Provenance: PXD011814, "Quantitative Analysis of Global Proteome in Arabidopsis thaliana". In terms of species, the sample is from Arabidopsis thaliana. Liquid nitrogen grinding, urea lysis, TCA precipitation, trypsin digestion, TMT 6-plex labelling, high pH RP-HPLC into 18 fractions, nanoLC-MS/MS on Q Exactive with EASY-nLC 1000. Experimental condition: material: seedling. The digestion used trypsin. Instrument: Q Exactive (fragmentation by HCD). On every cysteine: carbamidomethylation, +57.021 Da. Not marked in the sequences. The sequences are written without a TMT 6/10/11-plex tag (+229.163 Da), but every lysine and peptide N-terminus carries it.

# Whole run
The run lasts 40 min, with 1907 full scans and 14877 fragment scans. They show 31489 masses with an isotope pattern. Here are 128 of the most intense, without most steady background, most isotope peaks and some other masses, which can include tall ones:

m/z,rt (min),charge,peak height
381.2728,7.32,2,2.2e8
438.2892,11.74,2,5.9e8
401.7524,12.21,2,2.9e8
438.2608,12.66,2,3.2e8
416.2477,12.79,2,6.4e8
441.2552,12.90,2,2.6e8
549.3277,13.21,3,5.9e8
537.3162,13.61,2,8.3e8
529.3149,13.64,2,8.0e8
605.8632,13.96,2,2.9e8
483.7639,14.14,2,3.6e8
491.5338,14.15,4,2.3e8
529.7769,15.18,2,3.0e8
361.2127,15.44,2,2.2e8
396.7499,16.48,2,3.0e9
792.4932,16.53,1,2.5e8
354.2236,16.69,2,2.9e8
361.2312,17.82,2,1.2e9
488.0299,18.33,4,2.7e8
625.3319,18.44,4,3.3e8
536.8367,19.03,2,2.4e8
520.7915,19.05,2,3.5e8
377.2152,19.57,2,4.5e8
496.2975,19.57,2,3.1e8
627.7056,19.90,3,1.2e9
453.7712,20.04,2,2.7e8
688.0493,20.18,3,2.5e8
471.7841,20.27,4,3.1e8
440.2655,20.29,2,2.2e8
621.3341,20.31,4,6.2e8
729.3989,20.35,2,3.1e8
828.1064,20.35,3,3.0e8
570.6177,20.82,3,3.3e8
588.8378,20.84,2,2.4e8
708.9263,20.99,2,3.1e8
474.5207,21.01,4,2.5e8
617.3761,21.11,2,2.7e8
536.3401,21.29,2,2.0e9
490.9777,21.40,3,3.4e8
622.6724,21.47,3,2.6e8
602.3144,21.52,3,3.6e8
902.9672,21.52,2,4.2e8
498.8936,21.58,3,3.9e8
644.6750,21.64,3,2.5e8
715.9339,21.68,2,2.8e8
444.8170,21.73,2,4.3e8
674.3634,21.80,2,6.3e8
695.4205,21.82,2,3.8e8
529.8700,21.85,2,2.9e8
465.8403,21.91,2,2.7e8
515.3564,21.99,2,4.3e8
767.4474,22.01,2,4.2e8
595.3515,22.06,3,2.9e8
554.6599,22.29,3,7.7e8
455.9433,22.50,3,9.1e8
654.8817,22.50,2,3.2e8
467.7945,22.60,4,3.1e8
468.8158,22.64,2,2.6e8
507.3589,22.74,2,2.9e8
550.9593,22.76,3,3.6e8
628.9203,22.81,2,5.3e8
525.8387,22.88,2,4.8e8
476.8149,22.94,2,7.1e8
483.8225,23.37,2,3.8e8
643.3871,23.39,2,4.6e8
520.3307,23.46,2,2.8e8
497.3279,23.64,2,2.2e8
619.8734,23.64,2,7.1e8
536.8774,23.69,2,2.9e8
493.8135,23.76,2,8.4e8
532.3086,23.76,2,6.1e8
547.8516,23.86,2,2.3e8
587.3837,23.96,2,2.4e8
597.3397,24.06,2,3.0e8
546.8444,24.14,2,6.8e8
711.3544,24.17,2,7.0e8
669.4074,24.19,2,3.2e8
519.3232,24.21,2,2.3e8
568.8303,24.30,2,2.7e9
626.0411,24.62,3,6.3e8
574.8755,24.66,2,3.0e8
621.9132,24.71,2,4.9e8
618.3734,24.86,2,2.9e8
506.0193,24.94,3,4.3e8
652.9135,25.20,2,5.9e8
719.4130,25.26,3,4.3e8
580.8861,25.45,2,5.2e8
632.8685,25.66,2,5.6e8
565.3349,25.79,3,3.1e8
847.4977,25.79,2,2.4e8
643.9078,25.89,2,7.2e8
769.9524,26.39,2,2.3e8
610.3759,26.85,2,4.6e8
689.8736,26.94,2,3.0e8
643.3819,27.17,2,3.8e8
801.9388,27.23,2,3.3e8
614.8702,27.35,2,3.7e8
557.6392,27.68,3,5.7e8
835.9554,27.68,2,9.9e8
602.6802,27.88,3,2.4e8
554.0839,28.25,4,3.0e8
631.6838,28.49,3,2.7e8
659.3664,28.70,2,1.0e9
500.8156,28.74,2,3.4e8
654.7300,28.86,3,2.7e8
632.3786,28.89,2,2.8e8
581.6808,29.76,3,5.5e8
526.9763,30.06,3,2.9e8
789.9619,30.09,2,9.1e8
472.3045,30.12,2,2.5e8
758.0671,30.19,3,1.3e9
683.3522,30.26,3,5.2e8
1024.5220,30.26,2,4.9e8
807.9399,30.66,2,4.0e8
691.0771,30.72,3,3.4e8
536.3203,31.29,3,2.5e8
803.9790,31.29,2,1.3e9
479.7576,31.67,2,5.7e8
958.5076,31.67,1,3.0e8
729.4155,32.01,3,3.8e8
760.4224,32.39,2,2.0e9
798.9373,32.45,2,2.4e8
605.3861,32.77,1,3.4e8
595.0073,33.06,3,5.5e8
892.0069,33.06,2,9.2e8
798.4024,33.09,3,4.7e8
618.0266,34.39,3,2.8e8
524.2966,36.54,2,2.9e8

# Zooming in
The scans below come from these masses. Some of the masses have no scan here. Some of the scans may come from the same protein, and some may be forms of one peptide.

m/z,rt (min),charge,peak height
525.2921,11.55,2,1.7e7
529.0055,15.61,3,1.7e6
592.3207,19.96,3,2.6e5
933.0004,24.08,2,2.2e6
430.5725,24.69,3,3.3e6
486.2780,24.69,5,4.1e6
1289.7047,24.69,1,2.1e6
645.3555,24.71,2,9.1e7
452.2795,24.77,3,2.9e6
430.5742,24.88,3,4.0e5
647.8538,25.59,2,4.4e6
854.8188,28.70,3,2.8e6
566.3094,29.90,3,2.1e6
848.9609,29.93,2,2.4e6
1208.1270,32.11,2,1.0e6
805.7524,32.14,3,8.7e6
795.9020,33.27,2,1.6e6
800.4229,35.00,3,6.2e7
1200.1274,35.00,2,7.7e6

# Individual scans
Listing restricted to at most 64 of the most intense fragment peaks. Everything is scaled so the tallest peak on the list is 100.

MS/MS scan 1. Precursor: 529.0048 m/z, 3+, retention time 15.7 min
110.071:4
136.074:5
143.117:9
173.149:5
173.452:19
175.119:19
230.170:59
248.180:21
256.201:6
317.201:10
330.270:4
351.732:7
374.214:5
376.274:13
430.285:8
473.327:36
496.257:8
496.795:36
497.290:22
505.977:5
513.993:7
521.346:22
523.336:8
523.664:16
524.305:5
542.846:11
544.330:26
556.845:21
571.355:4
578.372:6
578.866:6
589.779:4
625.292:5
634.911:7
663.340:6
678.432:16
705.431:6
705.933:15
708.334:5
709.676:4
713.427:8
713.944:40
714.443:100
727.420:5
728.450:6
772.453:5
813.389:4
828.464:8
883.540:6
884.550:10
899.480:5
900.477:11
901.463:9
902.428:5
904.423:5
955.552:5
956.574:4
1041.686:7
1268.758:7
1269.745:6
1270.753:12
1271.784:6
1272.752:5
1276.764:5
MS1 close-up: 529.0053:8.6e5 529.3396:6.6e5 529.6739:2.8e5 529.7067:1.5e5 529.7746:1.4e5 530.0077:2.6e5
Peak labels:
y1 376.274
y2 473.327
y5 1041.686
y5++ 521.346
y6++ 578.372
y7++ 634.911
b1 317.201
b2 430.285
b3 544.330
b6++ 556.845
precursor-NH3+++ 523.336
intact tag 230.170
Sequence: SLNPNKPK
Reliability: likely, 70%
Alternative assignments: none of these (long shot, 30%)
Source protein: Zinc finger A20 and AN1 domain-containing stress-associated protein 1 (SAP1, Q6NNI8), if the peptide is right

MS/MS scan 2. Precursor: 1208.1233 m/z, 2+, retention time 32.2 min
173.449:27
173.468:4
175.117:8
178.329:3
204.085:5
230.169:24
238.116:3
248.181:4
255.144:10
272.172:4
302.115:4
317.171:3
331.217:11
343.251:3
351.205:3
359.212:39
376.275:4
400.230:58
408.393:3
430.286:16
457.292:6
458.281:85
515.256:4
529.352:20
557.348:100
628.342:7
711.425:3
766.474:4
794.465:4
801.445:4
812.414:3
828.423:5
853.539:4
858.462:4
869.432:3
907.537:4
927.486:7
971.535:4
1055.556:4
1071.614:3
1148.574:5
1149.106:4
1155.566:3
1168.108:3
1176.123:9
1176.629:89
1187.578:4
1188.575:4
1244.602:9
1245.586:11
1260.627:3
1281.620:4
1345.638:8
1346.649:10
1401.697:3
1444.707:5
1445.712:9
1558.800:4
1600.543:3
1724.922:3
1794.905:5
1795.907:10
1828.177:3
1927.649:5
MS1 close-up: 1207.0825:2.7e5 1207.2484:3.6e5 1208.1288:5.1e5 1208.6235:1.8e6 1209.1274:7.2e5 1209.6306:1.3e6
Peak labels:
y1 175.117
y2 272.172
y4 400.230
y5 515.256
y6 628.342
y8 828.423
y9 927.486
y11 1187.578
y12 1244.602
y13 1345.638
y14 1444.707
b1 359.212
b2 458.281
b3 557.348
b5 711.425
b6 858.462
b7 971.535
y2-NH3 255.144
y18-CH4SO 1794.905
b6-CH4SO 794.465
a1 331.217
a2 430.286
a3 529.352
precursor-CH4SO++ 1176.123
int PGM[Oxidation] 302.115
intact tag 230.169
y11 isotope 1188.575
y13 isotope 1346.649
Sequence: EVVPGM[Oxidation]IVTGMEVAEIDGAPR
Reliability: near certain, 99%
Source protein: Thiamine thiazole synthase, chloroplastic (THI1, Q38814)

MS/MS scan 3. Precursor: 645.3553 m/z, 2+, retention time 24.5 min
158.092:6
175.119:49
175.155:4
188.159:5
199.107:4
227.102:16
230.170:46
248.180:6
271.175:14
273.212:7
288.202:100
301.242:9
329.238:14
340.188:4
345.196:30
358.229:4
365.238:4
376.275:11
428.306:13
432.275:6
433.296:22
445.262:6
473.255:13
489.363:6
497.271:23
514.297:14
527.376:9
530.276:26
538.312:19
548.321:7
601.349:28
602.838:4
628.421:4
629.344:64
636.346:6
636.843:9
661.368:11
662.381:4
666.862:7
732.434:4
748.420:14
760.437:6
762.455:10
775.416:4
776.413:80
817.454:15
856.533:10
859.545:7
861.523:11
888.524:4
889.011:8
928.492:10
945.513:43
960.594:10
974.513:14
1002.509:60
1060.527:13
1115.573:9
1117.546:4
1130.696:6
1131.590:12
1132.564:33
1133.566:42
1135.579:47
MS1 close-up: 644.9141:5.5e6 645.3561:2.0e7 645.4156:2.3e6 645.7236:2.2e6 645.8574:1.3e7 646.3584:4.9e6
Peak labels:
y1 175.119
y2 288.202
y4 514.297
y5 661.368
y6 760.437
y7 817.454
y8 945.513
b1 345.196
b2 473.255
b3 530.276
b4 629.344
b5 776.413
b7 1002.509
y1-NH3 158.092
y2-NH3 271.175
y4-NH3 497.271
y8-NH3 928.492
a2 445.262
a4 601.349
a5 748.420
a7 974.513
precursor-H2O++ 636.346
precursor-NH3++ 636.843
int PE-CO 199.107
int PE 227.102
int PEI 340.188
intact tag 230.170
Sequence: DQGVFPEIR
Reliability: near certain, 99%
Source protein: Large ribosomal subunit protein uL5c (RPL5, O04603)

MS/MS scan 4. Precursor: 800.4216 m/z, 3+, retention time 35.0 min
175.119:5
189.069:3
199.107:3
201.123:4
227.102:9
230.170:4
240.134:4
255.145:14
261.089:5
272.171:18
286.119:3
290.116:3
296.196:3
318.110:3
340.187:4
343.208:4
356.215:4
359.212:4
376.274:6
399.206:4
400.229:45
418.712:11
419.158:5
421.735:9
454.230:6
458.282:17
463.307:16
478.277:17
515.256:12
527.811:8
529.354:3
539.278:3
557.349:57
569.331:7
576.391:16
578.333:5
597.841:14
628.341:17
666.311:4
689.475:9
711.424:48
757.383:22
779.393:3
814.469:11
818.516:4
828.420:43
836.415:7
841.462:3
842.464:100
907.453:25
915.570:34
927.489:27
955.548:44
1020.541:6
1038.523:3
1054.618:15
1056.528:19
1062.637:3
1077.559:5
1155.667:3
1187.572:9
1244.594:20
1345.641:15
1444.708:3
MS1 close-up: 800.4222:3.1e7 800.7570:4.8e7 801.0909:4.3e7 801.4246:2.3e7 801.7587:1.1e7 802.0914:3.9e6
Relative to scan 2, the neutral mass is about 15.99 Da lighter. Recurring here: scan 2's y5, y6, y8, y9, y11, y12, y13 and y14. Shifted by that mass: scan 2's b6 to 842.464, b7 to 955.548.
Peak labels:
y1 175.119
y2 272.171
y3 343.208
y4 400.229
y5 515.256
y6 628.341
y7 757.383
y8 828.420
y9 927.489
y10 1056.528
y11 1187.572
y12 1244.594
y13 1345.641
y14 1444.708
y15++ 779.393
b1 359.212
b2 458.282
b3 557.349
b5 711.424
b6 842.464
b7 955.548
b8 1054.618
b9 1155.667
y2-NH3 255.145
y10-H2O 1038.523
a3 529.354
a6 814.469
int GM 189.069
int VT 201.123
int ME 261.089
int TGM 290.116
int VVP 296.196
int GME 318.110
int PGMI 399.206
int TGME 419.158
intact tag 230.170
Sequence: EVVPGMIVTGMEVAEIDGAPR
Reliability: near certain, 99%
Source protein: Thiamine thiazole synthase, chloroplastic (THI1, Q38814)

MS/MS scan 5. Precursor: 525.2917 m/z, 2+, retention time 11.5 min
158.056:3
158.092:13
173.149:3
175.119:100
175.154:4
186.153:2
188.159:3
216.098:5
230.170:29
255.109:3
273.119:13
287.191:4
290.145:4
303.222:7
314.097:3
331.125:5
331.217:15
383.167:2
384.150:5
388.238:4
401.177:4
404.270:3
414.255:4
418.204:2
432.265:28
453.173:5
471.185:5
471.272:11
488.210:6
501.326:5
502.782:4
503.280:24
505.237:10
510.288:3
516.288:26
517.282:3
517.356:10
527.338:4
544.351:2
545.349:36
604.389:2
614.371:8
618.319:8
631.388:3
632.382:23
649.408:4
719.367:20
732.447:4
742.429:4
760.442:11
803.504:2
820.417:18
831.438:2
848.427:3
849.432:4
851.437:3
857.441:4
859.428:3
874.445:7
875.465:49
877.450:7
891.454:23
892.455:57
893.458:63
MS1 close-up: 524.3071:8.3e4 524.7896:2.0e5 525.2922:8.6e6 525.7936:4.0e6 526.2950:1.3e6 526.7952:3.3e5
Peak labels:
y1 175.119
y2 290.145
y3 418.204
y4 505.237
y5 618.319
y6 719.367
b1 331.217
b2 432.265
b3 545.349
b4 632.382
b5 760.442
b6 875.465
y1-NH3 158.092
y2-NH3 273.119
y3-NH3 401.177
y4-NH3 488.210
b2-H2O 414.255
b3-H2O 527.338
b4-H2O 614.371
b5-H2O 742.429
a1 303.222
a2 404.270
a3 517.356
a4 604.389
a5 732.447
precursor-H2O++ 516.288
int SQ 216.098
int SQD 331.125
intact tag 230.170
Sequence: TTISQDR
Reliability: near certain, 99%
Source protein: Acetyl-coenzyme A carboxylase carboxyl transferase subunit beta, chloroplastic (accD, P56765)

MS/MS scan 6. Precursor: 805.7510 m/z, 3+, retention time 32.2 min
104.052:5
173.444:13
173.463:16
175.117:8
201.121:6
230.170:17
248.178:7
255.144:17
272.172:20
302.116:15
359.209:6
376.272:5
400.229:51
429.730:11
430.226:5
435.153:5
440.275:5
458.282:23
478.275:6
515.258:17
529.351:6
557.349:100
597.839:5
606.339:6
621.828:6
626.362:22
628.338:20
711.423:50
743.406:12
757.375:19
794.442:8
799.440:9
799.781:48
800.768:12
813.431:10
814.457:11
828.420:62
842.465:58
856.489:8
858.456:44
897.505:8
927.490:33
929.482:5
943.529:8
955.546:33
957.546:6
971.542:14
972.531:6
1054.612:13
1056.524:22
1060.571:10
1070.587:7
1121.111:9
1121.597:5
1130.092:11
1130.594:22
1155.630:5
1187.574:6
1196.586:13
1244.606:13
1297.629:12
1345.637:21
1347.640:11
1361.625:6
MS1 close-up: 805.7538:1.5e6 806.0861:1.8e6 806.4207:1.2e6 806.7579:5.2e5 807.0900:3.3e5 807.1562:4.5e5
Same neutral mass as scan 2, at another charge and at about the same time. Recurring here: that scan's y4, y5, y6, y8, y9, y11, y12 and y13.
Peak labels:
y1 175.117
y2 272.172
y4 400.229
y5 515.258
y6 628.338
y7 757.375
y8 828.420
y9 927.490
y10 1056.524
y11 1187.574
y12 1244.606
y13 1345.637
b1 359.209
b2 458.282
b3 557.349
b5 711.423
b6 858.456
b7 971.542
y2-NH3 255.144
b2-H2O 440.275
a3 529.351
int VT 201.121
int PGM[Oxidation] 302.116
Imm-M 104.052
intact tag 230.170
Sequence: EVVPGM[Oxidation]IVTGMEVAEIDGAPR
Reliability: likely, 80%
Alternative assignments: EVVPGMIVTGM[Oxidation]EVAEIDGAPR (long shot, 20%)
Too few site-determining ions to place the modification firmly.
Source protein: Thiamine thiazole synthase, chloroplastic (THI1, Q38814)

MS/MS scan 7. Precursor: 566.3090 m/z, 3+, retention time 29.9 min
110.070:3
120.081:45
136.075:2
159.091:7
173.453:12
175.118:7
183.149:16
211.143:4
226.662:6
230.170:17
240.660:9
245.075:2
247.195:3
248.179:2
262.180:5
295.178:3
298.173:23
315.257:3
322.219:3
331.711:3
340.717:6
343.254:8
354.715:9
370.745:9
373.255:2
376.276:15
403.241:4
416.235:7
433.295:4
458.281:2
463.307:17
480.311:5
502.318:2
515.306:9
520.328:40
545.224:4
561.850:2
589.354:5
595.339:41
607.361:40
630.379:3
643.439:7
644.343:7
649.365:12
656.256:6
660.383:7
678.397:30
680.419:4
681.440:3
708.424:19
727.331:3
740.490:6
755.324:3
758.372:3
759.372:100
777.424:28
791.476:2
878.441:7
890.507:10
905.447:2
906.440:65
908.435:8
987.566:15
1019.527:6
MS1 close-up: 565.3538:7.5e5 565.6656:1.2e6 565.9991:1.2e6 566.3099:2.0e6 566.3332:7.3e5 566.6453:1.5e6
Peak labels:
y1 376.276
y2 463.307
y3 520.328
y4 607.361
y5 678.397
y6 791.476
b2 416.235
b3 515.306
b4 644.343
b5 759.372
b6 906.440
b7 1019.527
y3-H2O 502.318
y4-H2O 589.354
y4-H2O++ 295.178
y5-H2O 660.383
a6 878.441
int ED 245.075
Imm-F 120.081
intact tag 230.170
Sequence: ADVEDFLASGSK
Reliability: near certain, 99%
Source protein: Dihydrolipoyllysine-residue acetyltransferase component 2 of pyruvate dehydrogenase complex, mitochondrial (At3g13930, Q8RWN9)
Likely interfering peptide: LHDLPIQEFVVR, 3+, precursor 565.66. Ions: y1 175.118, y3 373.255, b2 480.311, b3 595.339, y5 649.365, b4 708.424, y6 777.424, y7 890.507, y8 987.566

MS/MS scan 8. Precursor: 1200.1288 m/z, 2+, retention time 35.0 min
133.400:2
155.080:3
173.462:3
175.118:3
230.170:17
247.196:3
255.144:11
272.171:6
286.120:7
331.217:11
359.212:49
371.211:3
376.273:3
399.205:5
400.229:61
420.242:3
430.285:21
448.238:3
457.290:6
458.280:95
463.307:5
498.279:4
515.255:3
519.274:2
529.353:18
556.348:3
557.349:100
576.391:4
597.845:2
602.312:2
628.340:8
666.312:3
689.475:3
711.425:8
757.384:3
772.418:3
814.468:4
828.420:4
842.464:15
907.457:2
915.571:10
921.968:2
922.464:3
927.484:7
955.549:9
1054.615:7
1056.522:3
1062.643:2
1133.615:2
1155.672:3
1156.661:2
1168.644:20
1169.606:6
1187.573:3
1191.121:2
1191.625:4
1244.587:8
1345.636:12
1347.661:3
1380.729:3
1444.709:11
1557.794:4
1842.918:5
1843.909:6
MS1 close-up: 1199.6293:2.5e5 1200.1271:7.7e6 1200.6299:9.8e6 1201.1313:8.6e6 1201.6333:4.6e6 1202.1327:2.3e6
The same neutral mass as scan 4, in a different charge state and at about the same time. Shared peaks include that scan's y7, y8, y9, y10, y11, y12, y13 and y14.
Peak labels:
y1 175.118
y2 272.171
y4 400.229
y5 515.255
y6 628.340
y7 757.384
y8 828.420
y9 927.484
y10 1056.522
y11 1187.573
y12 1244.587
y13 1345.636
y14 1444.709
y15 1557.794
y18 1842.918
y18++ 921.968
b1 359.212
b2 458.280
b3 557.349
b5 711.425
b6 842.464
b7 955.549
b8 1054.615
b9 1155.672
y2-NH3 255.144
a1 331.217
a2 430.285
a3 529.353
a6 814.468
precursor-H2O++ 1191.121
precursor-NH3++ 1191.625
int PG 155.080
int PGM 286.120
int PGMI 399.205
intact tag 230.170
y18++ isotope 922.464
y18 isotope 1843.909
Sequence: EVVPGMIVTGMEVAEIDGAPR
Reliability: near certain, 99%
Source protein: Thiamine thiazole synthase, chloroplastic (THI1, Q38814)

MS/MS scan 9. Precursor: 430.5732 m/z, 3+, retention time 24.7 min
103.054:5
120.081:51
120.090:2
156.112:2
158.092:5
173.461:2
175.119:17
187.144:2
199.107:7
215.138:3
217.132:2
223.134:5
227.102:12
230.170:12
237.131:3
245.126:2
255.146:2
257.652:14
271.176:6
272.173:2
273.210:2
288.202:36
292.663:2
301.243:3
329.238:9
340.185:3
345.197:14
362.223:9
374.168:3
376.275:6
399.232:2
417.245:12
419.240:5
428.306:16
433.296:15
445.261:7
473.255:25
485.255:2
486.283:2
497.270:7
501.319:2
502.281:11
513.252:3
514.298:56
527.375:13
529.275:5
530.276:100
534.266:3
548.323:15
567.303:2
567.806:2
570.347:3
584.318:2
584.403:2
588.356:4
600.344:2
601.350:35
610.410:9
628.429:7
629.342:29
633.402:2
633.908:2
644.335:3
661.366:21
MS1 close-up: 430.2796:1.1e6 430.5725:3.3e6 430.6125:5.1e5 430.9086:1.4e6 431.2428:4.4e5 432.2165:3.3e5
The same neutral mass as scan 3, in a different charge state and at about the same time. Shared peaks include that scan's b1, b2, b3, b4, y1, y2, y4 and y5.
Peak labels:
y1 175.119
y2 288.202
y3 417.245
y4 514.298
y4++ 257.652
y5 661.366
b1 345.197
b2 473.255
b3 530.276
b4 629.342
y1-NH3 158.092
y2-NH3 271.176
y3-H2O 399.232
y4-NH3 497.270
y5-NH3 644.335
b3-NH3 513.252
a2 445.261
a3 502.281
a4 601.350
int PE-CO 199.107
int FP-CO 217.132
int PE 227.102
int FP 245.126
int PEI 340.185
int FPE 374.168
Imm-F 120.081
intact tag 230.170
Sequence: DQGVFPEIR
Reliability: near certain, 99%
Source protein: Large ribosomal subunit protein uL5c (RPL5, O04603)

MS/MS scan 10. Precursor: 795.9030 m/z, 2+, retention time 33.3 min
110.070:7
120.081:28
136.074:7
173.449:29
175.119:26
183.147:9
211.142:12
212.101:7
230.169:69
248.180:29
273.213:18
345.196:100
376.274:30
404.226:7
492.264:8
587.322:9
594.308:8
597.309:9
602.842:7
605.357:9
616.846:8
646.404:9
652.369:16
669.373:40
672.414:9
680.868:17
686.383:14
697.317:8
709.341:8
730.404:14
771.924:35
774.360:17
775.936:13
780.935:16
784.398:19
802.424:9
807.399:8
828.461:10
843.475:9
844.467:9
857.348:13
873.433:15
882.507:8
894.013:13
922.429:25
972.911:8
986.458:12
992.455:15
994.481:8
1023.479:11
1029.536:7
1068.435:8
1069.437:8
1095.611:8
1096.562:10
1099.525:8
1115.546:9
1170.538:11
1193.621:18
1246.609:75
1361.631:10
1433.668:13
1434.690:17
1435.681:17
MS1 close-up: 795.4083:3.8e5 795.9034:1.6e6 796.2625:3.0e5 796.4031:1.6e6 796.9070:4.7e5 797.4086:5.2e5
Peak labels:
y1 175.119
y5 669.373
y6 784.398
y8 986.458
y9 1099.525
y10 1246.609
b1 345.196
b2 492.264
b3 605.357
b5 807.399
b6 922.429
b7 1023.479
b8 1170.538
y3-NH3 404.226
Imm-F 120.081
intact tag 230.169
Sequence: N[Deamidated]FISDDTFFVR
Reliability: near certain, 99%
Source protein: Acetyl-coenzyme A carboxylase carboxyl transferase subunit beta, chloroplastic (accD, P56765)

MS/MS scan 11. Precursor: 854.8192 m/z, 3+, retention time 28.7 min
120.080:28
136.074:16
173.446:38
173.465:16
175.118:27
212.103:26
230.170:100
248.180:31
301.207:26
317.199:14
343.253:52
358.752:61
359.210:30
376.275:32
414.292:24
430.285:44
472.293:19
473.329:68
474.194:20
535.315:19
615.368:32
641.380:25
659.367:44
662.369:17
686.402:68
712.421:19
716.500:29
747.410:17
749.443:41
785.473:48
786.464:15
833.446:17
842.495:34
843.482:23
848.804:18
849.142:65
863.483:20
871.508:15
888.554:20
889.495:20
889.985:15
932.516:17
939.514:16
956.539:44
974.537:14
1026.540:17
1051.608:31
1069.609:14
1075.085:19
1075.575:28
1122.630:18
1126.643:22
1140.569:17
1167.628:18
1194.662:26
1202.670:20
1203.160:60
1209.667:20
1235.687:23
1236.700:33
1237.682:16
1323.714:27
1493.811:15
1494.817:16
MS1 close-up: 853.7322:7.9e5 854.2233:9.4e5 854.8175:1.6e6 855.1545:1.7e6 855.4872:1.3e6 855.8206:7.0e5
Peak labels:
y1 175.118
y4 716.500
y4++ 358.752
y6 888.554
y7 1051.608
y8 1122.630
y9 1209.667
y10 1323.714
y10++ 662.369
y12 1493.811
y12++ 747.410
y15++ 889.495
y17++ 974.537
y19++ 1075.085
b1 301.207
b2 414.292
b4 615.368
b5 686.402
b6 785.473
b7 842.495
b8 956.539
b9 1069.609
b10 1126.643
b20++ 1194.662
y6-NH3 871.508
b8-NH3 939.514
b14-NH3 1494.817
a3 473.329
precursor-H2O+++ 848.804
precursor-NH3+++ 849.142
Imm-Y 136.074
intact tag 230.170
Sequence: ALSNAVGNLGLNSAYGDALKR
Reliability: near certain, 99%
Source protein: Alpha-glucan phosphorylase 1 (PHS1, Q9LIB2)

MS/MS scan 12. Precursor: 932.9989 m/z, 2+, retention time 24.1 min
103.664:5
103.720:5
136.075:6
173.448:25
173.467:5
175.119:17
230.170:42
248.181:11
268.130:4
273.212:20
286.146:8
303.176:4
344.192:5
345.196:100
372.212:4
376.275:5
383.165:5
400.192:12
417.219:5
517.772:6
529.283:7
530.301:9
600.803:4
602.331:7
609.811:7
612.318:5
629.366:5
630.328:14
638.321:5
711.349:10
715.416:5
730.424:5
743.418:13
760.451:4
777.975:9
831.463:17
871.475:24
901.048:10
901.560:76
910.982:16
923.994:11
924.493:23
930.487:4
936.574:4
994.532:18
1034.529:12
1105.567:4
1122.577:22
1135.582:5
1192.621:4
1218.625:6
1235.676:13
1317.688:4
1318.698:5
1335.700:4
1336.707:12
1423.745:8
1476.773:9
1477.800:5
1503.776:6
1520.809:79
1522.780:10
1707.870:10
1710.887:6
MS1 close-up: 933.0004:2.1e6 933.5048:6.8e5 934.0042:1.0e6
Peak labels:
y1 175.119
y2 303.176
y3 417.219
y4 530.301
y5 629.366
y6 730.424
y7 831.463
y8 994.532
y9 1122.577
y10 1235.676
y11 1336.707
y12 1423.745
y13 1520.809
b1 345.196
b3 529.283
b4 630.328
b5 743.418
b6 871.475
b7 1034.529
b8 1135.582
b10 1335.700
y2-NH3 286.146
y3-NH3 400.192
y9-NH3 1105.567
y13-NH3 1503.776
b4-H2O 612.318
b9-H2O 1218.625
b10-H2O 1317.688
b10-NH3 1318.698
a4 602.331
a5 715.416
precursor-H2O++ 923.994
precursor-NH3++ 924.493
Imm-Y 136.075
intact tag 230.170
Sequence: DPSTLQYTTVINQR
Reliability: near certain, 99%
Source protein: hypothetical protein (AT9943_LOCUS201, A0A7G2DQB0)

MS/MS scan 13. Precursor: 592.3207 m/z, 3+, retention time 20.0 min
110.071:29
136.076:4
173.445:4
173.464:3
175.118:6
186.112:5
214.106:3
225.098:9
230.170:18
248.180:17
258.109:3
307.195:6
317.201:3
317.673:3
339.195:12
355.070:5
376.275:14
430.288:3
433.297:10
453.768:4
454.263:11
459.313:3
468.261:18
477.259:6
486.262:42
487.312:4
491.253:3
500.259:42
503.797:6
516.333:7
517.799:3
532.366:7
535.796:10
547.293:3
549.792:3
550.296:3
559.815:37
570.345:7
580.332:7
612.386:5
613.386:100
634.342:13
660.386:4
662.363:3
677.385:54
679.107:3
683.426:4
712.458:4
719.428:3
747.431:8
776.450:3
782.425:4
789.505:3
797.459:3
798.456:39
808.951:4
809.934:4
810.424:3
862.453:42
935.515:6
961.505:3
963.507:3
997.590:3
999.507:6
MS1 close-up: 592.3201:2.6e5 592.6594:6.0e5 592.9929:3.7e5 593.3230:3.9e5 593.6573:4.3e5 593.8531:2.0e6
Peak labels:
y1 376.275
y3 580.332
y4 677.385
y4++ 339.195
y5 776.450
b1 317.201
b2 430.288
b3 487.312
b4 634.342
b5 747.431
b6 862.453
b7 999.507
b7++ 500.259
b8++ 549.792
y3-CH4SO 516.333
y4-CH4SO 613.386
y4-CH4SO++ 307.195
y5-CH4SO 712.458
b4-CH4SO 570.345
b5-CH4SO 683.426
b6-CH4SO 798.456
b7-CH4SO 935.515
b7-H2O++ 491.253
a3 459.313
a5 719.428
Imm-H 110.071
intact tag 230.170
b8++ isotope 550.296
Sequence: SIGM[Oxidation]IDHVPGM[Oxidation]K
Reliability: very likely, 90%
Source protein: Thiamine thiazole synthase, chloroplastic (THI1, Q38814)

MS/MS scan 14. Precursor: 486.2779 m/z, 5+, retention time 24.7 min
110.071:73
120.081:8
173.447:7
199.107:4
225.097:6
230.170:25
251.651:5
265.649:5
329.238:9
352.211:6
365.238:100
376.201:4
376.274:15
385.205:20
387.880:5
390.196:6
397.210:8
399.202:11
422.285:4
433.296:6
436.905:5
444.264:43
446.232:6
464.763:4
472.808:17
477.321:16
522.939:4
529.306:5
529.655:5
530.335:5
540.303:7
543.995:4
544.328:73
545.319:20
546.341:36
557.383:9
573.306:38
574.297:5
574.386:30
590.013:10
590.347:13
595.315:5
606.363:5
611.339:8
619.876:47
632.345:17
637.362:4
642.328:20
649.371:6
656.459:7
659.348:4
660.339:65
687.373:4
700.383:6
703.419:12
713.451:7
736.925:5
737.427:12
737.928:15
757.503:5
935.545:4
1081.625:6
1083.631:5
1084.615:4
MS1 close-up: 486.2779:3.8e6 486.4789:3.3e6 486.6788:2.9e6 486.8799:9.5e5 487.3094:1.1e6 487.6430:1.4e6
Peak labels: none
Sequence: unassigned

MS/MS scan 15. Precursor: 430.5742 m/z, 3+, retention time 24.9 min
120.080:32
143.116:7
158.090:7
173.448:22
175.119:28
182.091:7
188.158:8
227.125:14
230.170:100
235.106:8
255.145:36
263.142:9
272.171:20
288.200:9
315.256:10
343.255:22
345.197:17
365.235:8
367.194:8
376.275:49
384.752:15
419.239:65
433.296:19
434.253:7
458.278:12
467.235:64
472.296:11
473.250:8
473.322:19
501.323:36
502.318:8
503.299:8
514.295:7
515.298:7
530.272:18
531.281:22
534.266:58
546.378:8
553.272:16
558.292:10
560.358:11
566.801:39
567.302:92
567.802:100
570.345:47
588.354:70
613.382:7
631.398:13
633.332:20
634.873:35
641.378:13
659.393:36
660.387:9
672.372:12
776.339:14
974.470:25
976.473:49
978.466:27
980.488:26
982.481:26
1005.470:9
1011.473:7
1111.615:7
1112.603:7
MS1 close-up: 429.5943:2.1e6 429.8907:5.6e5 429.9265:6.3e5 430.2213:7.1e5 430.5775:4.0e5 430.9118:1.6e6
Same precursor as scan 9 and at about the same time. Recurring here: scan 9's b1, b2, b3, y1, y2 and y4.
Peak labels:
y1 175.119
y2 288.200
y4 514.295
b1 345.197
b2 473.250
b3 530.272
y1-NH3 158.090
Imm-F 120.080
intact tag 230.170
Sequence: DQGVFPEIR
Reliability: very likely, 90%
Source protein: Large ribosomal subunit protein uL5c (RPL5, O04603)

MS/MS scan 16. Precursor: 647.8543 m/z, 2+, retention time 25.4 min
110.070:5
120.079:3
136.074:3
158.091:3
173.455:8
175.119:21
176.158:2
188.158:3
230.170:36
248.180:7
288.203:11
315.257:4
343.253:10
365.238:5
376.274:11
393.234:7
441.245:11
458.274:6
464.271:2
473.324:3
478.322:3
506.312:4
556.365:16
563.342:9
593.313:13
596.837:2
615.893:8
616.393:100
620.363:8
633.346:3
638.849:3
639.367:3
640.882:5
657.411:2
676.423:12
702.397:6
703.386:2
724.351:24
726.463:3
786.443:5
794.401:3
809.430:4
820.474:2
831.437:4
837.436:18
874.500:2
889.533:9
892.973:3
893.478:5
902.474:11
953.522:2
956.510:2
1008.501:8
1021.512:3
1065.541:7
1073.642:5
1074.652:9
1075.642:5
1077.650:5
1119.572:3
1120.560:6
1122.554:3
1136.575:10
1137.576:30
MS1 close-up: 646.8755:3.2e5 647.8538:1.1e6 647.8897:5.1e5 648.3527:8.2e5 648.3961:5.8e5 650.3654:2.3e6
Peak labels:
y1 175.119
y4 458.274
y6 702.397
y7 831.437
y8 902.474
b1 393.234
b2 464.271
b3 593.313
b4 724.351
b5 837.436
b7 1021.512
y1-NH3 158.091
y4-NH3 441.245
a1 365.238
precursor-H2O++ 638.849
Imm-Y 136.074
intact tag 230.170
Sequence: YAEMIPSVR
Reliability: near certain, 99%
Source protein: Actin-related protein 4 (ARP4, Q84M92)

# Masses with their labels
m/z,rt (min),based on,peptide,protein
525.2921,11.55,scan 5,TTISQDR,accD
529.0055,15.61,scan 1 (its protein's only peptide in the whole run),SLNPNKPK (uncertain),"SAP1, if the peptide is right (rests on one peptide)"
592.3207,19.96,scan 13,SIGM[Oxidation]IDHVPGM[Oxidation]K,THI1
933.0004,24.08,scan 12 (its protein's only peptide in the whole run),DPSTLQYTTVINQR,hypothetical protein (A0A7G2DQB0) (rests on one peptide)
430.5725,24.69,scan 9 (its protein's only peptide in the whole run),DQGVFPEIR,RPL5 (rests on one peptide)
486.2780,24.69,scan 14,unknown,-
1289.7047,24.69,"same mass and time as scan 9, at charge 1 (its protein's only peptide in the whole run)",DQGVFPEIR,RPL5 (rests on one peptide)
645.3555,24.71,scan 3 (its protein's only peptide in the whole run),DQGVFPEIR,RPL5 (rests on one peptide)
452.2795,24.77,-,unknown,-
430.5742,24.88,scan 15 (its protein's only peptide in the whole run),DQGVFPEIR,RPL5 (rests on one peptide)
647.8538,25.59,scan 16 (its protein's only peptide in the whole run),YAEMIPSVR,ARP4 (rests on one peptide)
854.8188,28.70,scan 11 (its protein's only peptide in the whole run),ALSNAVGNLGLNSAYGDALKR,PHS1 (rests on one peptide)
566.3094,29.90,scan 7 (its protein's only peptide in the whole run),ADVEDFLASGSK,At3g13930 (rests on one peptide)
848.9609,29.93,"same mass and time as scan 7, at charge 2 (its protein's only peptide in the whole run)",ADVEDFLASGSK,At3g13930 (rests on one peptide)
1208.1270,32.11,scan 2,EVVPGM[Oxidation]IVTGMEVAEIDGAPR,THI1
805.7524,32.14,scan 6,EVVPGM[Oxidation]IVTGMEVAEIDGAPR (site uncertain),THI1
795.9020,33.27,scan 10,N[Deamidated]FISDDTFFVR,accD
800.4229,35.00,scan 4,EVVPGMIVTGMEVAEIDGAPR,THI1
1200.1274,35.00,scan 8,EVVPGMIVTGMEVAEIDGAPR,THI1

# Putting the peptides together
- Scans 2, 4, 6, 8 and 13: 2 peptides of Thiamine thiazole synthase, chloroplastic (THI1, Q38814). These scans cover residues 247-258 and 275-295 of its 349 residues.
- Scans 5 and 10: 2 peptides of Acetyl-coenzyme A carboxylase carboxyl transferase subunit beta, chloroplastic (accD, P56765). These scans cover residues 34-40 and 77-87 of its 488 residues.